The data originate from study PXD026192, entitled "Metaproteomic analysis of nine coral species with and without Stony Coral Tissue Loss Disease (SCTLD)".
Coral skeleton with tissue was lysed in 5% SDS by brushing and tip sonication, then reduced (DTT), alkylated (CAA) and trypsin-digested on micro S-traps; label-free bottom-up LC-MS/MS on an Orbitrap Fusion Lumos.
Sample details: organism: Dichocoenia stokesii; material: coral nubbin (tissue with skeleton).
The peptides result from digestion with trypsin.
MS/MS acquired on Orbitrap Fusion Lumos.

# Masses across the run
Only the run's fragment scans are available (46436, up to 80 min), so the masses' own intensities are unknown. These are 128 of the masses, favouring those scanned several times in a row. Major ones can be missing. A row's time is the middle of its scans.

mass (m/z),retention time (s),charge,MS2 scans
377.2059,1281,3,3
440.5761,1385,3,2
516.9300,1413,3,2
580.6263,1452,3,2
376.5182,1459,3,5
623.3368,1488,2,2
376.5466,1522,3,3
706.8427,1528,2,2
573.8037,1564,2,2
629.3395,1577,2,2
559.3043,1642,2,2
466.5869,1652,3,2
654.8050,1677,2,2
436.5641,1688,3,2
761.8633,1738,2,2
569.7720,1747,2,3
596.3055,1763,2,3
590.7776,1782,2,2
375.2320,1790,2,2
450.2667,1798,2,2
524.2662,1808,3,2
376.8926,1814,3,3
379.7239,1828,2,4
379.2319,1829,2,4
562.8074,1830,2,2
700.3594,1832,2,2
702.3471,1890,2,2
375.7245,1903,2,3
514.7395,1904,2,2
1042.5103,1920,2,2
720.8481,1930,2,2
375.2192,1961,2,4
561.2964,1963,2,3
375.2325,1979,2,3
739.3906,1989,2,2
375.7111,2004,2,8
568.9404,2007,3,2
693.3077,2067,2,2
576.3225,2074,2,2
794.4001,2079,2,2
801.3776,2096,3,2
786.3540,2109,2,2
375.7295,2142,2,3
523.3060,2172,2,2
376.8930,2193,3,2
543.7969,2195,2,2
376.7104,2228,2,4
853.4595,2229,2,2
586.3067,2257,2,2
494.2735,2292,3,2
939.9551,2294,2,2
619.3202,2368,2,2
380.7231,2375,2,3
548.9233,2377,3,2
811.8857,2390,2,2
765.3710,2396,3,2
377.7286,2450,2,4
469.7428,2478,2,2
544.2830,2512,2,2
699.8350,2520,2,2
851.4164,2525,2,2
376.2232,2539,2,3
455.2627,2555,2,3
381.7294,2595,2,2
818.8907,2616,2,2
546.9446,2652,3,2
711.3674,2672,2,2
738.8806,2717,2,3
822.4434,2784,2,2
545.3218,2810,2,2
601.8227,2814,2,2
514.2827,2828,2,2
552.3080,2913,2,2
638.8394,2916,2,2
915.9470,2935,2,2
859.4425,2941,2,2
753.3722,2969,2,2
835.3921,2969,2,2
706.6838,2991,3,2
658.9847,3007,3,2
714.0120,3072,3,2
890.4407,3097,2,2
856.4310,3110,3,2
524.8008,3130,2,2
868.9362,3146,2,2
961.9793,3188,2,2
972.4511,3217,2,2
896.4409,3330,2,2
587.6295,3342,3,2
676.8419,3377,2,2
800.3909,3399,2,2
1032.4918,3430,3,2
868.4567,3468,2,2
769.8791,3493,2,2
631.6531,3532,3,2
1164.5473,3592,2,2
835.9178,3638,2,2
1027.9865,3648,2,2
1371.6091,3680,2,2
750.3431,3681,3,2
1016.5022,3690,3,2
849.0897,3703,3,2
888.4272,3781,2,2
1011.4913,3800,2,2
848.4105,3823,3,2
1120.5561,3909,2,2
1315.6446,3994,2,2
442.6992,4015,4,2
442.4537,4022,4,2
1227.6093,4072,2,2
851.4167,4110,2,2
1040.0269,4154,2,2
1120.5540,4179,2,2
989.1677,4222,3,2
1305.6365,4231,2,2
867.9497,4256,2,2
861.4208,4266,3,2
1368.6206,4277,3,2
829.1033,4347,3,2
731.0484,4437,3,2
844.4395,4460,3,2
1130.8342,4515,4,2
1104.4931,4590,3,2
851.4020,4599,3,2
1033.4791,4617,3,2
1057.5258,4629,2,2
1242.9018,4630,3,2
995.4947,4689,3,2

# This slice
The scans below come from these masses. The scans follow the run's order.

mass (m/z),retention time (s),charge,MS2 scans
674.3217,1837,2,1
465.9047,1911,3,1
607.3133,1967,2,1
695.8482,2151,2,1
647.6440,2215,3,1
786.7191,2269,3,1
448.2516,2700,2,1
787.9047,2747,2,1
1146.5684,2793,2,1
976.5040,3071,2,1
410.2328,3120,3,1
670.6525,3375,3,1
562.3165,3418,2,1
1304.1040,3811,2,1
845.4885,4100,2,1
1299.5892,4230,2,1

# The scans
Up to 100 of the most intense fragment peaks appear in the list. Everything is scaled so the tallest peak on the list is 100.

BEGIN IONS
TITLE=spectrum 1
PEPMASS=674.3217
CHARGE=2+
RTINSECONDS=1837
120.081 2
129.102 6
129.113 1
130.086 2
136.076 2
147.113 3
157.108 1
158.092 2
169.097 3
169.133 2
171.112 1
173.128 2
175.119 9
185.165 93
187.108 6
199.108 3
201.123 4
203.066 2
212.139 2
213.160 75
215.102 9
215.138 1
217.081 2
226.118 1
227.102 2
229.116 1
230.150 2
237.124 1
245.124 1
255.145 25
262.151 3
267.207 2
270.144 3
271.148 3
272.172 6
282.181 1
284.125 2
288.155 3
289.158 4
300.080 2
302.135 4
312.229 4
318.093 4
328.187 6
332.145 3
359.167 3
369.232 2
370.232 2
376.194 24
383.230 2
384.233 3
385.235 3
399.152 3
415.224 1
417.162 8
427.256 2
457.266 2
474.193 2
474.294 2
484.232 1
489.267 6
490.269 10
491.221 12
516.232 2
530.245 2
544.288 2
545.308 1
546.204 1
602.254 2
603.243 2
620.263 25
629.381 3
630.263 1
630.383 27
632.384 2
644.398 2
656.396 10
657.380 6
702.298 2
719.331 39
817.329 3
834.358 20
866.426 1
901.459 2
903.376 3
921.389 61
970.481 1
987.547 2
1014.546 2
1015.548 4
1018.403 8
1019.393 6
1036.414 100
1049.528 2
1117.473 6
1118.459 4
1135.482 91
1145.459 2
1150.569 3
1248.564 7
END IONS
Annotation: [(129.11, "imm(R)"), (157.11, "y1-H2O"), (158.09, "y1-NH3"), (175.12, "y1"), (185.17, "a2"), (187.11, "internal VD-CO"), (201.12, "internal VE-CO"), (203.07, "internal DS"), (213.16, "b2"), (215.10, "internal VD"), (229.12, "internal VE"), (245.12, "y2-NH3"), (262.15, "y2"), (284.13, "internal VDS-H2O"), (300.08, "internal DSD-H2O"), (302.14, "internal VDS"), (312.23, "b3"), (318.09, "internal DSD"), (328.19, "internal LVD"), (359.17, "y3-NH3"), (376.19, "y3"), (417.16, "internal VDSD"), (427.26, "b4"), (474.19, "y4-NH3"), (491.22, "y4"), (602.25, "y5-H2O"), (620.26, "y5"), (702.30, "y6-NH3"), (719.33, "y6"), (817.33, "y7-NH3"), (834.36, "y7"), (903.38, "y8-H2O"), (921.39, "y8"), (1018.40, "y9-H2O"), (1019.39, "y9-NH3"), (1036.41, "y9"), (1117.47, "y10-H2O"), (1118.46, "y10-NH3"), (1135.48, "y10"), (1248.56, "y11")]
Putative peptide: VLVDSDVEDNSR
Certainty: very strong, 99%

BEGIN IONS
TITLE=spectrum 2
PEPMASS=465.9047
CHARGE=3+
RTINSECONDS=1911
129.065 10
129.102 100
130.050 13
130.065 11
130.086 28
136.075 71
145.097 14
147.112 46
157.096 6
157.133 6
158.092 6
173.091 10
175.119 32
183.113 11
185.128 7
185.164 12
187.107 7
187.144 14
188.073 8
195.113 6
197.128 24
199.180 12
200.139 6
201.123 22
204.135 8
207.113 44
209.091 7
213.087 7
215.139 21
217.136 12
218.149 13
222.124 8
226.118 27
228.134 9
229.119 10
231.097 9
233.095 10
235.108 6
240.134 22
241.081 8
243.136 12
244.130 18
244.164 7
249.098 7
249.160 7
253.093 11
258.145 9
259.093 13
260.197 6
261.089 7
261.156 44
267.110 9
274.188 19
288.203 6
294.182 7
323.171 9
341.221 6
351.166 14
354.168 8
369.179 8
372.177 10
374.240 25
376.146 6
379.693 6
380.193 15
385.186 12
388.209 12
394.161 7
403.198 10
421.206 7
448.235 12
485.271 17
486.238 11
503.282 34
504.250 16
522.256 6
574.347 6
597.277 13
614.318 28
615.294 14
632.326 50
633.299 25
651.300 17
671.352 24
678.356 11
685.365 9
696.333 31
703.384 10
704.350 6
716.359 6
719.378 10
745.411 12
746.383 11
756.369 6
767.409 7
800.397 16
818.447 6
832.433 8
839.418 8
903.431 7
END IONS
Annotation: [(129.10, "y1-H2O"), (130.09, "y1-NH3"), (136.08, "imm(Y)"), (147.11, "y1"), (240.13, "b2-H2O"), (244.13, "y2-NH3"), (258.15, "b2"), (261.16, "y2"), (354.17, "internal ELE-H2O"), (372.18, "internal ELE"), (374.24, "y3"), (380.19, "y9³⁺"), (394.16, "internal YTE"), (403.20, "b3-H2O"), (421.21, "b3"), (485.27, "y4-H2O"), (503.28, "y4"), (504.25, "b4-H2O"), (522.26, "b4"), (614.32, "y5-H2O"), (615.29, "y5-NH3"), (632.33, "y5"), (651.30, "b5"), (745.41, "y6")]
Putative peptide: EKYTELEELNK
Certainty: very strong, 99%

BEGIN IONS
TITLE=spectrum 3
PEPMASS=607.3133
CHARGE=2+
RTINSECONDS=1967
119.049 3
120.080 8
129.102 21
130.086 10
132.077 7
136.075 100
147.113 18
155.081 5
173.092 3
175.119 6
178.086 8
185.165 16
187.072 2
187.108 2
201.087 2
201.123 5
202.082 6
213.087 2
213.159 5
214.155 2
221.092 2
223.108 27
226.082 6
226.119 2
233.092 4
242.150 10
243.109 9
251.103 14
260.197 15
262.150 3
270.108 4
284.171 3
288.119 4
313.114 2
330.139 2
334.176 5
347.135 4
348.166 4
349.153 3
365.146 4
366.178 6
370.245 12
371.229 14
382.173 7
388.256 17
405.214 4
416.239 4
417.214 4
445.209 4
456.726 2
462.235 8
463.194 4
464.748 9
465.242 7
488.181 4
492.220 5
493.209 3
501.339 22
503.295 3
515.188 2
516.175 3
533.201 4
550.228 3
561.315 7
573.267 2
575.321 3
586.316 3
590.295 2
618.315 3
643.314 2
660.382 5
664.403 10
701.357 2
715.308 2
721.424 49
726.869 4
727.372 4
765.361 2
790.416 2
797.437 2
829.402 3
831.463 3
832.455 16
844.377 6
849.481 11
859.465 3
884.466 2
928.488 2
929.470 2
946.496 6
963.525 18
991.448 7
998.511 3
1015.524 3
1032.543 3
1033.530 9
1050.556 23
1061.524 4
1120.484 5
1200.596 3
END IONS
Annotation: [(129.10, "y1-H2O"), (130.09, "y1-NH3"), (136.08, "imm(Y)"), (147.11, "y1"), (202.08, "internal SN"), (214.16, "internal IQ-CO"), (221.09, "internal GY"), (223.11, "a2"), (233.09, "b2-H2O"), (242.15, "internal IQ"), (243.11, "internal NQ"), (251.10, "b2"), (260.20, "y2"), (330.14, "internal SNQ"), (334.18, "internal GYI"), (347.14, "b3-H2O"), (349.15, "internal QGY"), (365.15, "b3"), (370.25, "y3-H2O"), (371.23, "y3-NH3"), (388.26, "y3"), (405.21, "internal YIQ"), (462.24, "internal QGYI"), (463.19, "internal NQGY"), (493.21, "b4"), (501.34, "y4"), (533.20, "b5-NH3"), (550.23, "b5"), (664.40, "y5"), (721.42, "y6"), (832.46, "y7-NH3"), (849.48, "y7"), (946.50, "y8-NH3"), (963.53, "y8"), (1032.54, "y9-H2O"), (1033.53, "y9-NH3"), (1050.56, "y9")]
Putative peptide: YSNQGYIQIK
Certainty: very strong, 99%

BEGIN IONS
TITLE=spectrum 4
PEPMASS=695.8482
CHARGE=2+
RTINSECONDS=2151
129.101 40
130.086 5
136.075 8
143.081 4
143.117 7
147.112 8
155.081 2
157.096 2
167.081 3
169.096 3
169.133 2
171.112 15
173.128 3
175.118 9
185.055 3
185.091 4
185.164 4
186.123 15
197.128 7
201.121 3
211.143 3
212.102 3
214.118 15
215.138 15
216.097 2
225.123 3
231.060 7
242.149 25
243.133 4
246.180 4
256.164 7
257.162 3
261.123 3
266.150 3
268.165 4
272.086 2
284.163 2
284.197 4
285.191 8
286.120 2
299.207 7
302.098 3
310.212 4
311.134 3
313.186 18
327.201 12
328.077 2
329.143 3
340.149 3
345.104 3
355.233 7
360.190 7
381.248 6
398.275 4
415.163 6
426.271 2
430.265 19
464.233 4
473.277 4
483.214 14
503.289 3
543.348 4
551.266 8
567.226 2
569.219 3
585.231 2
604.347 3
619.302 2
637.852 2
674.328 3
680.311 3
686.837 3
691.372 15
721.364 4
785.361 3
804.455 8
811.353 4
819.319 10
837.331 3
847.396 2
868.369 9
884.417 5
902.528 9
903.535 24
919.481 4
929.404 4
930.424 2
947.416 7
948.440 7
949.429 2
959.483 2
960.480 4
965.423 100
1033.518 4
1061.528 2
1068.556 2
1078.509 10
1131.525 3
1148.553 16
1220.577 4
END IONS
Annotation: [(129.10, "y1-H2O"), (130.09, "y1-NH3"), (143.12, "a2"), (147.11, "y1"), (171.11, "b2"), (214.12, "internal AAA"), (242.15, "b3"), (256.16, "internal AAL"), (268.17, "internal LPG"), (285.19, "a4"), (286.12, "internal PGM"), (313.19, "b4"), (327.20, "internal AAAL"), (398.28, "a5"), (415.16, "internal PGME"), (426.27, "b5"), (464.23, "y4"), (483.21, "y9²⁺"), (551.27, "y5"), (680.31, "y6"), (686.84, "parent-H2O²⁺"), (811.35, "y7"), (868.37, "y8"), (947.42, "y9-H2O"), (965.42, "y9"), (1078.51, "y10"), (1131.53, "y11-H2O"), (1220.58, "y12")]
Putative peptide: VAAALPGMESTTDK
Certainty: strong, 90%

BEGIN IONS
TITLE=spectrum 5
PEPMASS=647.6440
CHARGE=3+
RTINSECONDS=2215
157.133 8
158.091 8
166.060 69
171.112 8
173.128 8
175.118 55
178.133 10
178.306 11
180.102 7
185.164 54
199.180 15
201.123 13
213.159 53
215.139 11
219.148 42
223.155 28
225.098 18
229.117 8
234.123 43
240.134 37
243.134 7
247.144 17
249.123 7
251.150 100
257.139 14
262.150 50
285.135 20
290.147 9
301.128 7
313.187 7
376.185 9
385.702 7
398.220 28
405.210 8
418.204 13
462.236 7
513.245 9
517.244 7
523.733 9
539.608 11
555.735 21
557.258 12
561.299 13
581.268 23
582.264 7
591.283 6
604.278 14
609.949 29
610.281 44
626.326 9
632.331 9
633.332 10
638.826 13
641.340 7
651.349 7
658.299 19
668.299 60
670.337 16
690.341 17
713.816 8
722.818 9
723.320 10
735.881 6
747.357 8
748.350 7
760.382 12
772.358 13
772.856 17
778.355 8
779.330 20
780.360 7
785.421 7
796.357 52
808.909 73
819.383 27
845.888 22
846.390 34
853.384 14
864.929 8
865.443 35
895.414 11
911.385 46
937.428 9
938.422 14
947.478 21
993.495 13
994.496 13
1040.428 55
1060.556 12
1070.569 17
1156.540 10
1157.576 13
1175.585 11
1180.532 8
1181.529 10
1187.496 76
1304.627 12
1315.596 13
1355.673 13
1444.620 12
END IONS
Annotation: [(158.09, "y1-NH3"), (175.12, "y1"), (223.16, "a2"), (251.15, "b2"), (290.15, "y2"), (376.19, "internal FVE"), (398.22, "b3"), (405.21, "internal EKF"), (418.20, "y3"), (513.25, "internal HFVE"), (581.27, "y4"), (609.95, "y14³⁺"), (610.28, "y14³⁺ M+1"), (626.33, "b5"), (658.30, "y10²⁺"), (668.30, "y5"), (713.82, "y11-H2O²⁺"), (722.82, "y11²⁺"), (723.32, "y11²⁺ M+1"), (772.36, "y12²⁺"), (772.86, "y12²⁺ M+1"), (778.36, "y6-H2O"), (779.33, "y6-NH3"), (796.36, "y6"), (845.89, "y13²⁺"), (846.39, "y13²⁺ M+1"), (911.39, "y7"), (1040.43, "y8"), (1187.50, "y9"), (1315.60, "y10"), (1444.62, "y11")]
Putative peptide: IHFVEKFEDQSYQDR
Certainty: very strong, 99%

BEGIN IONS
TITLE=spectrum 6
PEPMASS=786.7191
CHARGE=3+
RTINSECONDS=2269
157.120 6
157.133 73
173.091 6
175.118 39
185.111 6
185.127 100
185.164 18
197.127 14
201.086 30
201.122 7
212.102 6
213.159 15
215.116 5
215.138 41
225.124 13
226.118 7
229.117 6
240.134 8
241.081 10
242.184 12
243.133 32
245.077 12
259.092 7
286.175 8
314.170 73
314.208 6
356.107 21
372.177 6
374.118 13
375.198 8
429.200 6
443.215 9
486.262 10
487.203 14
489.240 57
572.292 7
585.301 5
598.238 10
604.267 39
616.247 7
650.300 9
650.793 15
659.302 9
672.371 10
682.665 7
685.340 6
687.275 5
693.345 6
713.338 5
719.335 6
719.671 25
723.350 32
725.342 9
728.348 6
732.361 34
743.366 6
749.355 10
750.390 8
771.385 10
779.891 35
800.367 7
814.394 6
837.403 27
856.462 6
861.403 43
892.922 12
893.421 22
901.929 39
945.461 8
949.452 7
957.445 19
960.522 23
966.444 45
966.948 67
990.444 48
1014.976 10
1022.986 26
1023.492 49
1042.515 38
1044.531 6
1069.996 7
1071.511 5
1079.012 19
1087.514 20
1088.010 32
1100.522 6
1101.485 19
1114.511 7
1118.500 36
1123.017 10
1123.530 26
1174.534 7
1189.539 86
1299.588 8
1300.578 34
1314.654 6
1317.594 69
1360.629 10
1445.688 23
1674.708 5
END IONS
Annotation: [(157.13, "a2"), (173.09, "internal AE-CO"), (175.12, "y1"), (185.13, "b2"), (201.09, "internal AE"), (201.12, "internal DL-CO"), (215.14, "internal EL-CO"), (225.12, "internal EL-H2O"), (229.12, "internal DL"), (241.08, "internal EE-H2O"), (242.18, "internal LK"), (243.13, "internal EL"), (245.08, "internal ED"), (259.09, "internal EE"), (286.18, "a3"), (314.17, "b3"), (356.11, "internal EED-H2O"), (372.18, "internal ELE"), (374.12, "internal EED"), (375.20, "y3"), (443.22, "internal AELE"), (487.20, "internal LEED"), (489.24, "y4"), (585.30, "b10²⁺"), (650.30, "y11-H2O²⁺"), (650.79, "y11-NH3²⁺"), (659.30, "y11²⁺"), (685.34, "b6"), (723.35, "y12²⁺"), (725.34, "y18³⁺"), (771.39, "y13-NH3²⁺"), (779.89, "y13²⁺"), (800.37, "b7"), (814.39, "b14²⁺"), (837.40, "y14²⁺"), (892.92, "y15-H2O²⁺"), (893.42, "y15-NH3²⁺"), (901.93, "y15²⁺"), (957.45, "y16-H2O²⁺"), (966.44, "y16²⁺"), (966.95, "y16²⁺ M+1"), (1022.99, "y17²⁺"), (1023.49, "y17²⁺ M+1"), (1087.51, "y18²⁺"), (1088.01, "y18²⁺ M+1"), (1101.49, "y9-NH3"), (1114.51, "y19-NH3²⁺"), (1118.50, "y9"), (1123.02, "y19²⁺"), (1189.54, "y10"), (1299.59, "y11-H2O"), (1300.58, "y11-NH3"), (1317.59, "y11"), (1445.69, "y12")]
Putative peptide: LAELEEDLKQAEED(me)KNNAER
Certainty: weak, 40%
Other contenders: LAELEEDLKQAE(me)EDKNNAER, very weak, 30%; LAELEEDLKQAEE(me)DKNNAER, very weak, 15%; LAELEEDLKQAEEDK(me)NNAER, very weak, 5%
The peaks do not settle the modification site.

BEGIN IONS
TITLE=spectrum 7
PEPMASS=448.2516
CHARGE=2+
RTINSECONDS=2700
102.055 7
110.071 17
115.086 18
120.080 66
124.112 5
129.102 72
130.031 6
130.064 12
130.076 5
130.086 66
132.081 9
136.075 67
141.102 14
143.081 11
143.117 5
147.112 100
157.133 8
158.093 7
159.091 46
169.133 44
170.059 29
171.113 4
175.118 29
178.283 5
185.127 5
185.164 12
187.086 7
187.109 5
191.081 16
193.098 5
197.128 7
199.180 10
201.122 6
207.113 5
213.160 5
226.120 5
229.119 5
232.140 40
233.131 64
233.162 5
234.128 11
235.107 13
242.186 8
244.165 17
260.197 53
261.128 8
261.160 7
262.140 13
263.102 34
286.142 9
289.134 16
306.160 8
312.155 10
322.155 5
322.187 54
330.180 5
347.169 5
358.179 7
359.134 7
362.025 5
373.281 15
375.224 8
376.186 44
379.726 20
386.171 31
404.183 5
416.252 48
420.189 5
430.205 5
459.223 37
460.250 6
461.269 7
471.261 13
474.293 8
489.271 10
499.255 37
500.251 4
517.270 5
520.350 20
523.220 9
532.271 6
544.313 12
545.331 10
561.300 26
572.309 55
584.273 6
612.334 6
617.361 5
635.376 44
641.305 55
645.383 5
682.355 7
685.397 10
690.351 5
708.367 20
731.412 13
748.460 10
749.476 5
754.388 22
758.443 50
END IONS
Annotation: [(120.08, "imm(F)"), (129.10, "y1-H2O"), (130.09, "y1-NH3"), (147.11, "y1"), (197.13, "b2-CH4SO"), (233.13, "a2"), (242.19, "y2-H2O"), (260.20, "y2"), (261.13, "b2"), (312.16, "b3-CH4SO"), (373.28, "y3"), (376.19, "internal IDF"), (416.25, "parent-CH4SO²⁺"), (459.22, "b4-CH4SO"), (489.27, "internal IDFL"), (520.35, "y4"), (523.22, "b4"), (572.31, "b5-CH4SO"), (617.36, "y5-H2O"), (635.38, "y5"), (748.46, "y6")]
Putative peptide: M(ox)IDFLLK
Certainty: strong, 90%

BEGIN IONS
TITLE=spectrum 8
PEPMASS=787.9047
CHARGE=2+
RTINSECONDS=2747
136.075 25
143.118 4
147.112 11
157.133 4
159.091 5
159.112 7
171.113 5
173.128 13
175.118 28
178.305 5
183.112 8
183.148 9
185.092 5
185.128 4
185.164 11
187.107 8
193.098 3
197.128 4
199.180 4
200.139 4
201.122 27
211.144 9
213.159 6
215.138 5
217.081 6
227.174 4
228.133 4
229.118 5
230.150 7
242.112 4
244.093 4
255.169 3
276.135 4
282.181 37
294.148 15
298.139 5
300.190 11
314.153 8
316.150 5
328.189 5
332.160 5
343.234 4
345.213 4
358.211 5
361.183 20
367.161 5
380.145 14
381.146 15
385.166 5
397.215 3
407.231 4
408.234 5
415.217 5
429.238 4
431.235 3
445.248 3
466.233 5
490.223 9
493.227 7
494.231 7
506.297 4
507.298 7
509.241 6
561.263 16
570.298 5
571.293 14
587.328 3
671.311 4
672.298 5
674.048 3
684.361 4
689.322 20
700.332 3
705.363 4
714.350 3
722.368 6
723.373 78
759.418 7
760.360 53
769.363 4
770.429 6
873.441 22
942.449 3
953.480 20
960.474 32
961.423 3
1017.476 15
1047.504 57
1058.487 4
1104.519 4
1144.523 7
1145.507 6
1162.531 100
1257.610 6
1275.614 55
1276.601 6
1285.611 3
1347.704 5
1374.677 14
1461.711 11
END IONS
Annotation: [(157.13, "internal LA-CO"), (159.11, "internal SV-CO"), (173.13, "a2"), (175.12, "y1"), (183.11, "b2-H2O"), (185.13, "internal LA"), (185.16, "internal VL-CO"), (187.11, "internal SV"), (201.12, "b2"), (213.16, "internal VL"), (229.12, "internal LD"), (282.18, "b3-H2O"), (298.14, "internal LDS-H2O"), (300.19, "b3"), (316.15, "internal LDS"), (328.19, "internal VLD"), (361.18, "y3"), (415.22, "internal SVLD"), (490.22, "y4"), (561.26, "y5"), (671.31, "y6-H2O"), (672.30, "y6-NH3"), (684.36, "b7-H2O"), (689.32, "y6"), (760.36, "y7"), (873.44, "y8"), (942.45, "y9-H2O"), (960.47, "y9"), (1047.50, "y10"), (1144.52, "y11-H2O"), (1145.51, "y11-NH3"), (1162.53, "y11"), (1257.61, "y12-H2O"), (1275.61, "y12"), (1374.68, "y13"), (1461.71, "y14")]
Putative peptide: ISVLDSSLAQAEGER
Certainty: very strong, 99%

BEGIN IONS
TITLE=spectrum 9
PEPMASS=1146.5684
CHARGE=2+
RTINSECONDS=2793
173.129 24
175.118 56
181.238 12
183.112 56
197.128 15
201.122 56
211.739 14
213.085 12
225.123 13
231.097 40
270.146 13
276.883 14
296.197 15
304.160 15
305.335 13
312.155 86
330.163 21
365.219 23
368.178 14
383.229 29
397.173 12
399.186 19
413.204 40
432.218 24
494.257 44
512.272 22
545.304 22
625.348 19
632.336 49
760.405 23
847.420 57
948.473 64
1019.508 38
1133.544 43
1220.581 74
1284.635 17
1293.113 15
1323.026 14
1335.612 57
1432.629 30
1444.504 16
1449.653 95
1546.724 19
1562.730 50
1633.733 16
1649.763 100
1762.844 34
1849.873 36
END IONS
Annotation: [(173.13, "a2"), (175.12, "y1"), (183.11, "b2-H2O"), (201.12, "b2"), (213.09, "internal TE-H2O"), (231.10, "internal TE"), (304.16, "y2"), (312.16, "b3-H2O"), (330.16, "b3"), (432.22, "y3"), (512.27, "b5-H2O"), (545.30, "y4"), (625.35, "b6-H2O"), (632.34, "y5"), (847.42, "y7"), (948.47, "y8"), (1019.51, "y9"), (1133.54, "y10"), (1220.58, "y11"), (1335.61, "y12"), (1432.63, "y13-NH3"), (1449.65, "y13"), (1562.73, "y14"), (1649.76, "y15"), (1762.84, "y16"), (1849.87, "y17")]
Putative peptide: VTELSLSLNDSNATSQSLQER
Certainty: very strong, 99%

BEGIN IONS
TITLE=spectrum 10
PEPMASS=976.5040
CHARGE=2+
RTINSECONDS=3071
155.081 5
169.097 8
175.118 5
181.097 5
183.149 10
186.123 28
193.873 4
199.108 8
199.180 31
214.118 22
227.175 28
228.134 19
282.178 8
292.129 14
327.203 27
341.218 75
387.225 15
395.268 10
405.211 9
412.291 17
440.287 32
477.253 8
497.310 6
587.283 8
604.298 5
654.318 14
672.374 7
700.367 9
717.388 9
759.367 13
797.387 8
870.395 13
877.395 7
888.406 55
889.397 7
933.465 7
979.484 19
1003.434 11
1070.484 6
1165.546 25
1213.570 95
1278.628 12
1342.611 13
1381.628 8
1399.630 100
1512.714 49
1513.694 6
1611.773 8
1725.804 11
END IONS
Annotation: [(155.08, "internal GP"), (186.12, "internal NV-CO"), (199.18, "a2"), (214.12, "internal NV"), (227.18, "b2"), (228.13, "internal IN"), (327.20, "internal INV"), (341.22, "b3"), (412.29, "a4"), (440.29, "b4"), (759.37, "y7"), (797.39, "y15-H2O²⁺"), (870.40, "y8-H2O"), (888.41, "y8"), (1003.43, "y9"), (1213.57, "y11"), (1342.61, "y12"), (1381.63, "y13-H2O"), (1399.63, "y13"), (1512.71, "y14"), (1611.77, "y15")]
Putative peptide: IINVIGEPIDERGPVDTD
Certainty: very strong, 99%

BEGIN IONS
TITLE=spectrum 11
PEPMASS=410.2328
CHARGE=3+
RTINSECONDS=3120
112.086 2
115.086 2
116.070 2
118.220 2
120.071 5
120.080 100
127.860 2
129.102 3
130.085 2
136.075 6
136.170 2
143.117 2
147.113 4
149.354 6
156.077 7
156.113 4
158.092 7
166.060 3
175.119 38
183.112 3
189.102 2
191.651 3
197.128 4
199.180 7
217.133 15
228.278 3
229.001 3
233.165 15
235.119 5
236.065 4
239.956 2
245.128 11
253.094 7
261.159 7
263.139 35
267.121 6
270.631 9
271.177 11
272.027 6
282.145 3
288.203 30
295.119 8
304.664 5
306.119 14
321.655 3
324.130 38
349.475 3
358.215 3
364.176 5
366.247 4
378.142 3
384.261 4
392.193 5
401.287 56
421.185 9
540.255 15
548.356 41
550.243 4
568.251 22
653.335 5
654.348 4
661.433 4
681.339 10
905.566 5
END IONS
Annotation: [(112.09, "imm(R-NH3)"), (120.08, "imm(F)"), (158.09, "y1-NH3"), (175.12, "y1"), (217.13, "internal PF-CO"), (233.17, "internal FL-CO"), (235.12, "internal HP"), (245.13, "internal PF"), (253.09, "internal DH"), (261.16, "internal FL"), (271.18, "y2-NH3"), (288.20, "y2"), (306.12, "b3-H2O"), (324.13, "b3"), (358.22, "internal PFL"), (384.26, "y3-NH3"), (401.29, "y3"), (421.19, "b4"), (540.26, "a5"), (548.36, "y4"), (550.24, "b5-H2O"), (568.25, "b5"), (661.43, "y5"), (681.34, "b6"), (905.57, "y7")]
Putative peptide: ADHPFLFLIR
Certainty: very strong, 99%

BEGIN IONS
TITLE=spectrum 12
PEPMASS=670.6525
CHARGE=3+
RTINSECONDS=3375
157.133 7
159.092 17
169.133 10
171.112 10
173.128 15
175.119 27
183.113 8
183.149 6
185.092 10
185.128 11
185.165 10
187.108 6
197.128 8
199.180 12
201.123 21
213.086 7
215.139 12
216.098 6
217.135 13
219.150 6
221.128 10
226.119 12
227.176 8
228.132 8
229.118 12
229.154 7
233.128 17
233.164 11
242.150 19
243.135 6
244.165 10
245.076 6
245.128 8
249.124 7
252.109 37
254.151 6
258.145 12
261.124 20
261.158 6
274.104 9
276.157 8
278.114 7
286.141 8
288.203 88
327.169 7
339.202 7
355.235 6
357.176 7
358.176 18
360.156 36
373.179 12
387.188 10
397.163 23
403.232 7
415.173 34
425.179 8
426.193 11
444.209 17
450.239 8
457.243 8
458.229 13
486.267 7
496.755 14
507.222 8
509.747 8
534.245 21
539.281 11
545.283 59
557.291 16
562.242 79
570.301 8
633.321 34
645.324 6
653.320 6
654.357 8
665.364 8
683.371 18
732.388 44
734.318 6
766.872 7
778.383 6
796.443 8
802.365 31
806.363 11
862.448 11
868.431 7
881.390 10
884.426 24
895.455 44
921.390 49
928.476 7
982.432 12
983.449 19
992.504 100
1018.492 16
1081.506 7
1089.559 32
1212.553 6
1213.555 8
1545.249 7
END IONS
Annotation: [(175.12, "y1"), (288.20, "y2"), (358.18, "internal PPY"), (457.24, "internal PPYV"), (496.76, "y8²⁺"), (545.28, "y9²⁺"), (633.32, "y5"), (732.39, "y6"), (895.46, "y7"), (992.50, "y8"), (1089.56, "y9")]
Putative peptide: HVYFPC(cam)DPPYVTDELR selected as M+2
Certainty: strong, 90%

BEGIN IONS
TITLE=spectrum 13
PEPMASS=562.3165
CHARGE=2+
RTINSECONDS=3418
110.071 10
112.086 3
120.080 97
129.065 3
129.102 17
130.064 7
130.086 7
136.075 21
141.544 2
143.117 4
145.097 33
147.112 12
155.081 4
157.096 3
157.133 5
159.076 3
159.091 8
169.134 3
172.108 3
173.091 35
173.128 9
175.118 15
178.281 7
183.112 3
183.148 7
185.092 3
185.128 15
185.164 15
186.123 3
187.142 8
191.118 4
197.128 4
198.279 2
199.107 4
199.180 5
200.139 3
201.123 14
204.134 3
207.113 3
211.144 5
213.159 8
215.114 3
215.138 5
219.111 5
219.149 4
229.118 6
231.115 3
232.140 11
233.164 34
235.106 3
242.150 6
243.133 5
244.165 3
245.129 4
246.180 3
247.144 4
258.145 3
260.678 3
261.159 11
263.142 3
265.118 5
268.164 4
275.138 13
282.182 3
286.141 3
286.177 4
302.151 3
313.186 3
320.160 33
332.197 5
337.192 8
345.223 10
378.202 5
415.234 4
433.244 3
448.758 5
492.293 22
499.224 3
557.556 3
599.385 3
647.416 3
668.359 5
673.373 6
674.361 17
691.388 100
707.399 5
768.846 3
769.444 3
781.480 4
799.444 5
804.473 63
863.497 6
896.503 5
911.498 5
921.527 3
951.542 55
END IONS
Annotation: [(112.09, "imm(R-NH3)"), (120.08, "imm(F)"), (145.10, "a2"), (155.08, "b2-H2O"), (173.09, "b2"), (175.12, "y1"), (191.12, "internal AF-CO"), (215.11, "y2-NH3"), (219.11, "internal AF"), (232.14, "y2"), (233.16, "internal FL-CO"), (242.15, "internal LQ"), (261.16, "internal FL"), (302.15, "b3-H2O"), (313.19, "internal LQA"), (320.16, "b3"), (332.20, "internal AFL"), (345.22, "y3"), (415.23, "b4-H2O"), (433.24, "b4"), (492.29, "y4"), (674.36, "y6-NH3"), (691.39, "y6"), (804.47, "y7"), (951.54, "y8")]
Putative peptide: TAFLQAFLGR
Certainty: very strong, 99%

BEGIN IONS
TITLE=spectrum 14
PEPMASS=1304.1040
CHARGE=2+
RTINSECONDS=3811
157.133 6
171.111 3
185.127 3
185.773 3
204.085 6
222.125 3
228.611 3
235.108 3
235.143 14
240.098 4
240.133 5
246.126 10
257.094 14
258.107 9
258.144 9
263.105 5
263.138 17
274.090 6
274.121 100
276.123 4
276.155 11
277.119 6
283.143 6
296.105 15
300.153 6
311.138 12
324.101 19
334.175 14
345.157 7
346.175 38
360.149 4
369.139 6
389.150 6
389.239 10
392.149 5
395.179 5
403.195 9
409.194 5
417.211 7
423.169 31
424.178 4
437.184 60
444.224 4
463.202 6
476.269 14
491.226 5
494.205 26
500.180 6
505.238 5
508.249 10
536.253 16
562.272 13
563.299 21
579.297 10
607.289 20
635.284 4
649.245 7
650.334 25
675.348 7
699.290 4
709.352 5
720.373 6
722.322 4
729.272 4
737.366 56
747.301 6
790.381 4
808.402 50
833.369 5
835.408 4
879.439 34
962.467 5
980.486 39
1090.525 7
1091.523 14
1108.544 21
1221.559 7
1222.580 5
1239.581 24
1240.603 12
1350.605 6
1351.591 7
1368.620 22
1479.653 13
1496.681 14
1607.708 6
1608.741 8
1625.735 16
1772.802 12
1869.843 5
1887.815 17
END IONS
Annotation: [(157.13, "internal AL-CO"), (171.11, "internal VA"), (185.13, "internal AL"), (235.14, "internal YV-CO"), (240.10, "internal EQ-H2O"), (246.13, "a2"), (258.11, "internal EQ"), (258.14, "y2-H2O"), (263.14, "internal YV"), (274.12, "b2"), (276.16, "y2"), (277.12, "internal FE"), (296.11, "internal C(cam)Y-CO"), (300.15, "internal ALD"), (324.10, "internal C(cam)Y"), (334.18, "internal YVA"), (389.15, "internal QEM"), (389.24, "y3"), (423.17, "internal C(cam)YV"), (437.18, "b3"), (476.27, "y4"), (494.21, "internal C(cam)YVA"), (536.25, "b4"), (563.30, "y5"), (579.30, "a5"), (607.29, "b5"), (650.33, "y6"), (720.37, "b6"), (737.37, "y7"), (808.40, "y8"), (835.41, "b7"), (879.44, "y9"), (980.49, "y10"), (1090.53, "y11-H2O"), (1091.52, "y11-NH3"), (1108.54, "y11"), (1221.56, "b10-H2O"), (1350.61, "b11-H2O"), (1351.59, "b11-NH3"), (1368.62, "b11"), (1479.65, "y14-NH3"), (1496.68, "y14"), (1607.71, "y15-H2O"), (1625.74, "y15"), (1772.80, "y16"), (1887.82, "y17")]
Putative peptide: LC(cam)YVALDFEQEMQTAASSSSLEK
Certainty: very strong, 99%

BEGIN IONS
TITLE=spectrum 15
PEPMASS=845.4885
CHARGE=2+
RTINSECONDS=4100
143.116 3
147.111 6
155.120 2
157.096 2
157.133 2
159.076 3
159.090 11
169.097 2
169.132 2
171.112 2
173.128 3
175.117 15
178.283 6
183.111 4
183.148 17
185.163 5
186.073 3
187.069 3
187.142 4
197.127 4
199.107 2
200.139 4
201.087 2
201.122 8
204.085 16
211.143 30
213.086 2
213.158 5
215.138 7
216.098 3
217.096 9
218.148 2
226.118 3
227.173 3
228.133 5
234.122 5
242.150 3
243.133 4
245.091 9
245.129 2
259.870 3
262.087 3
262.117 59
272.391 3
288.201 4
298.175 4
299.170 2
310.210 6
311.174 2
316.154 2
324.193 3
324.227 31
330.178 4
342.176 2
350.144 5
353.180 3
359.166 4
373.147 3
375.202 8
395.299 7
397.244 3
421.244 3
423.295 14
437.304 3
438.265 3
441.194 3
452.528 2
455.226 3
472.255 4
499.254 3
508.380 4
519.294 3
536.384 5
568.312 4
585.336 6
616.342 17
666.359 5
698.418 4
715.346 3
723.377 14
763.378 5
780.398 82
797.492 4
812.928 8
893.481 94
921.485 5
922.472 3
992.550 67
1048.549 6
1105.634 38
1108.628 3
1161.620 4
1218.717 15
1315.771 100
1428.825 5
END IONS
Annotation: [(143.12, "internal LG-CO"), (171.11, "internal LG"), (175.12, "y1"), (183.15, "internal LP-CO"), (185.16, "internal LV-CO"), (187.14, "internal TI-CO"), (197.13, "internal TI-H2O"), (200.14, "internal NL-CO"), (211.14, "internal LP"), (213.16, "internal LV"), (215.14, "internal TI"), (227.17, "internal LL"), (228.13, "internal NL"), (234.12, "a2"), (245.09, "b2-NH3"), (262.12, "b2"), (288.20, "y2"), (324.23, "internal LPL"), (375.20, "b3"), (423.30, "internal PLLV"), (455.23, "b4-NH3"), (472.26, "b4"), (568.31, "b5-NH3"), (585.34, "b5"), (666.36, "y6"), (698.42, "b6"), (723.38, "y7"), (763.38, "y8-NH3"), (780.40, "y8"), (797.49, "b7"), (893.48, "y9"), (992.55, "y10"), (1105.63, "y11"), (1218.72, "y12"), (1315.77, "y13")]
Putative peptide: FNLPLLVLGGGGYTIR
Certainty: very strong, 99%

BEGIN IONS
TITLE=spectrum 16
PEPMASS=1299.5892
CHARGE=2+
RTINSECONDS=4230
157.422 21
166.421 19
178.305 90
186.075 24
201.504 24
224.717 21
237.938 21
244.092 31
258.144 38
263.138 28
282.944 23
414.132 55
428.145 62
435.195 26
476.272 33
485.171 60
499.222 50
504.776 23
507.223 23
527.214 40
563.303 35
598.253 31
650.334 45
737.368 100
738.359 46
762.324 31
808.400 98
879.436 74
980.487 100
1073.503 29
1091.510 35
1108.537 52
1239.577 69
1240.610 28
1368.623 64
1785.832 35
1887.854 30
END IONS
Against scan 14, the neutral mass is about 9.03 Da lighter. The peaks in common include that scan's y5, y6, y7, y8, y9, y10, y11 and y17. Moved by the same mass: that scan's b3 to 428.15, b4 to 527.21, b5 to 598.25.
Annotation: [(258.14, "y2-H2O"), (263.14, "internal YV"), (414.13, "internal C(triox)YV"), (428.15, "b3"), (476.27, "y4"), (485.17, "internal C(triox)YVA"), (499.22, "a4"), (527.21, "b4"), (563.30, "y5"), (598.25, "b5"), (650.33, "y6"), (737.37, "y7"), (808.40, "y8"), (879.44, "y9"), (980.49, "y10"), (1091.51, "y11-NH3"), (1108.54, "y11"), (1239.58, "y12"), (1368.62, "y13"), (1887.85, "y17")]
Putative peptide: LC(triox)YVALDFEQEMQTAASSSSLEK
Certainty: strong, 85%

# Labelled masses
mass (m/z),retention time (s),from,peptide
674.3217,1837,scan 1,VLVDSDVEDNSR
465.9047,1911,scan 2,EKYTELEELNK
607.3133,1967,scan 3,YSNQGYIQIK
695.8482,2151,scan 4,VAAALPGMESTTDK
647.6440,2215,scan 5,IHFVEKFEDQSYQDR
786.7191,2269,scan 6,LAELEEDLKQAEED(me)KNNAER (site uncertain)
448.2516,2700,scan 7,M(ox)IDFLLK
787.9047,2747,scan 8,ISVLDSSLAQAEGER
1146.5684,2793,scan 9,VTELSLSLNDSNATSQSLQER
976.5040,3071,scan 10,IINVIGEPIDERGPVDTD
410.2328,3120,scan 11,ADHPFLFLIR
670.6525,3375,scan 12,HVYFPC(cam)DPPYVTDELR selected as M+2
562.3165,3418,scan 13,TAFLQAFLGR
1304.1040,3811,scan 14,LC(cam)YVALDFEQEMQTAASSSSLEK
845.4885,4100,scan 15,FNLPLLVLGGGGYTIR
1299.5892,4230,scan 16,LC(triox)YVALDFEQEMQTAASSSSLEK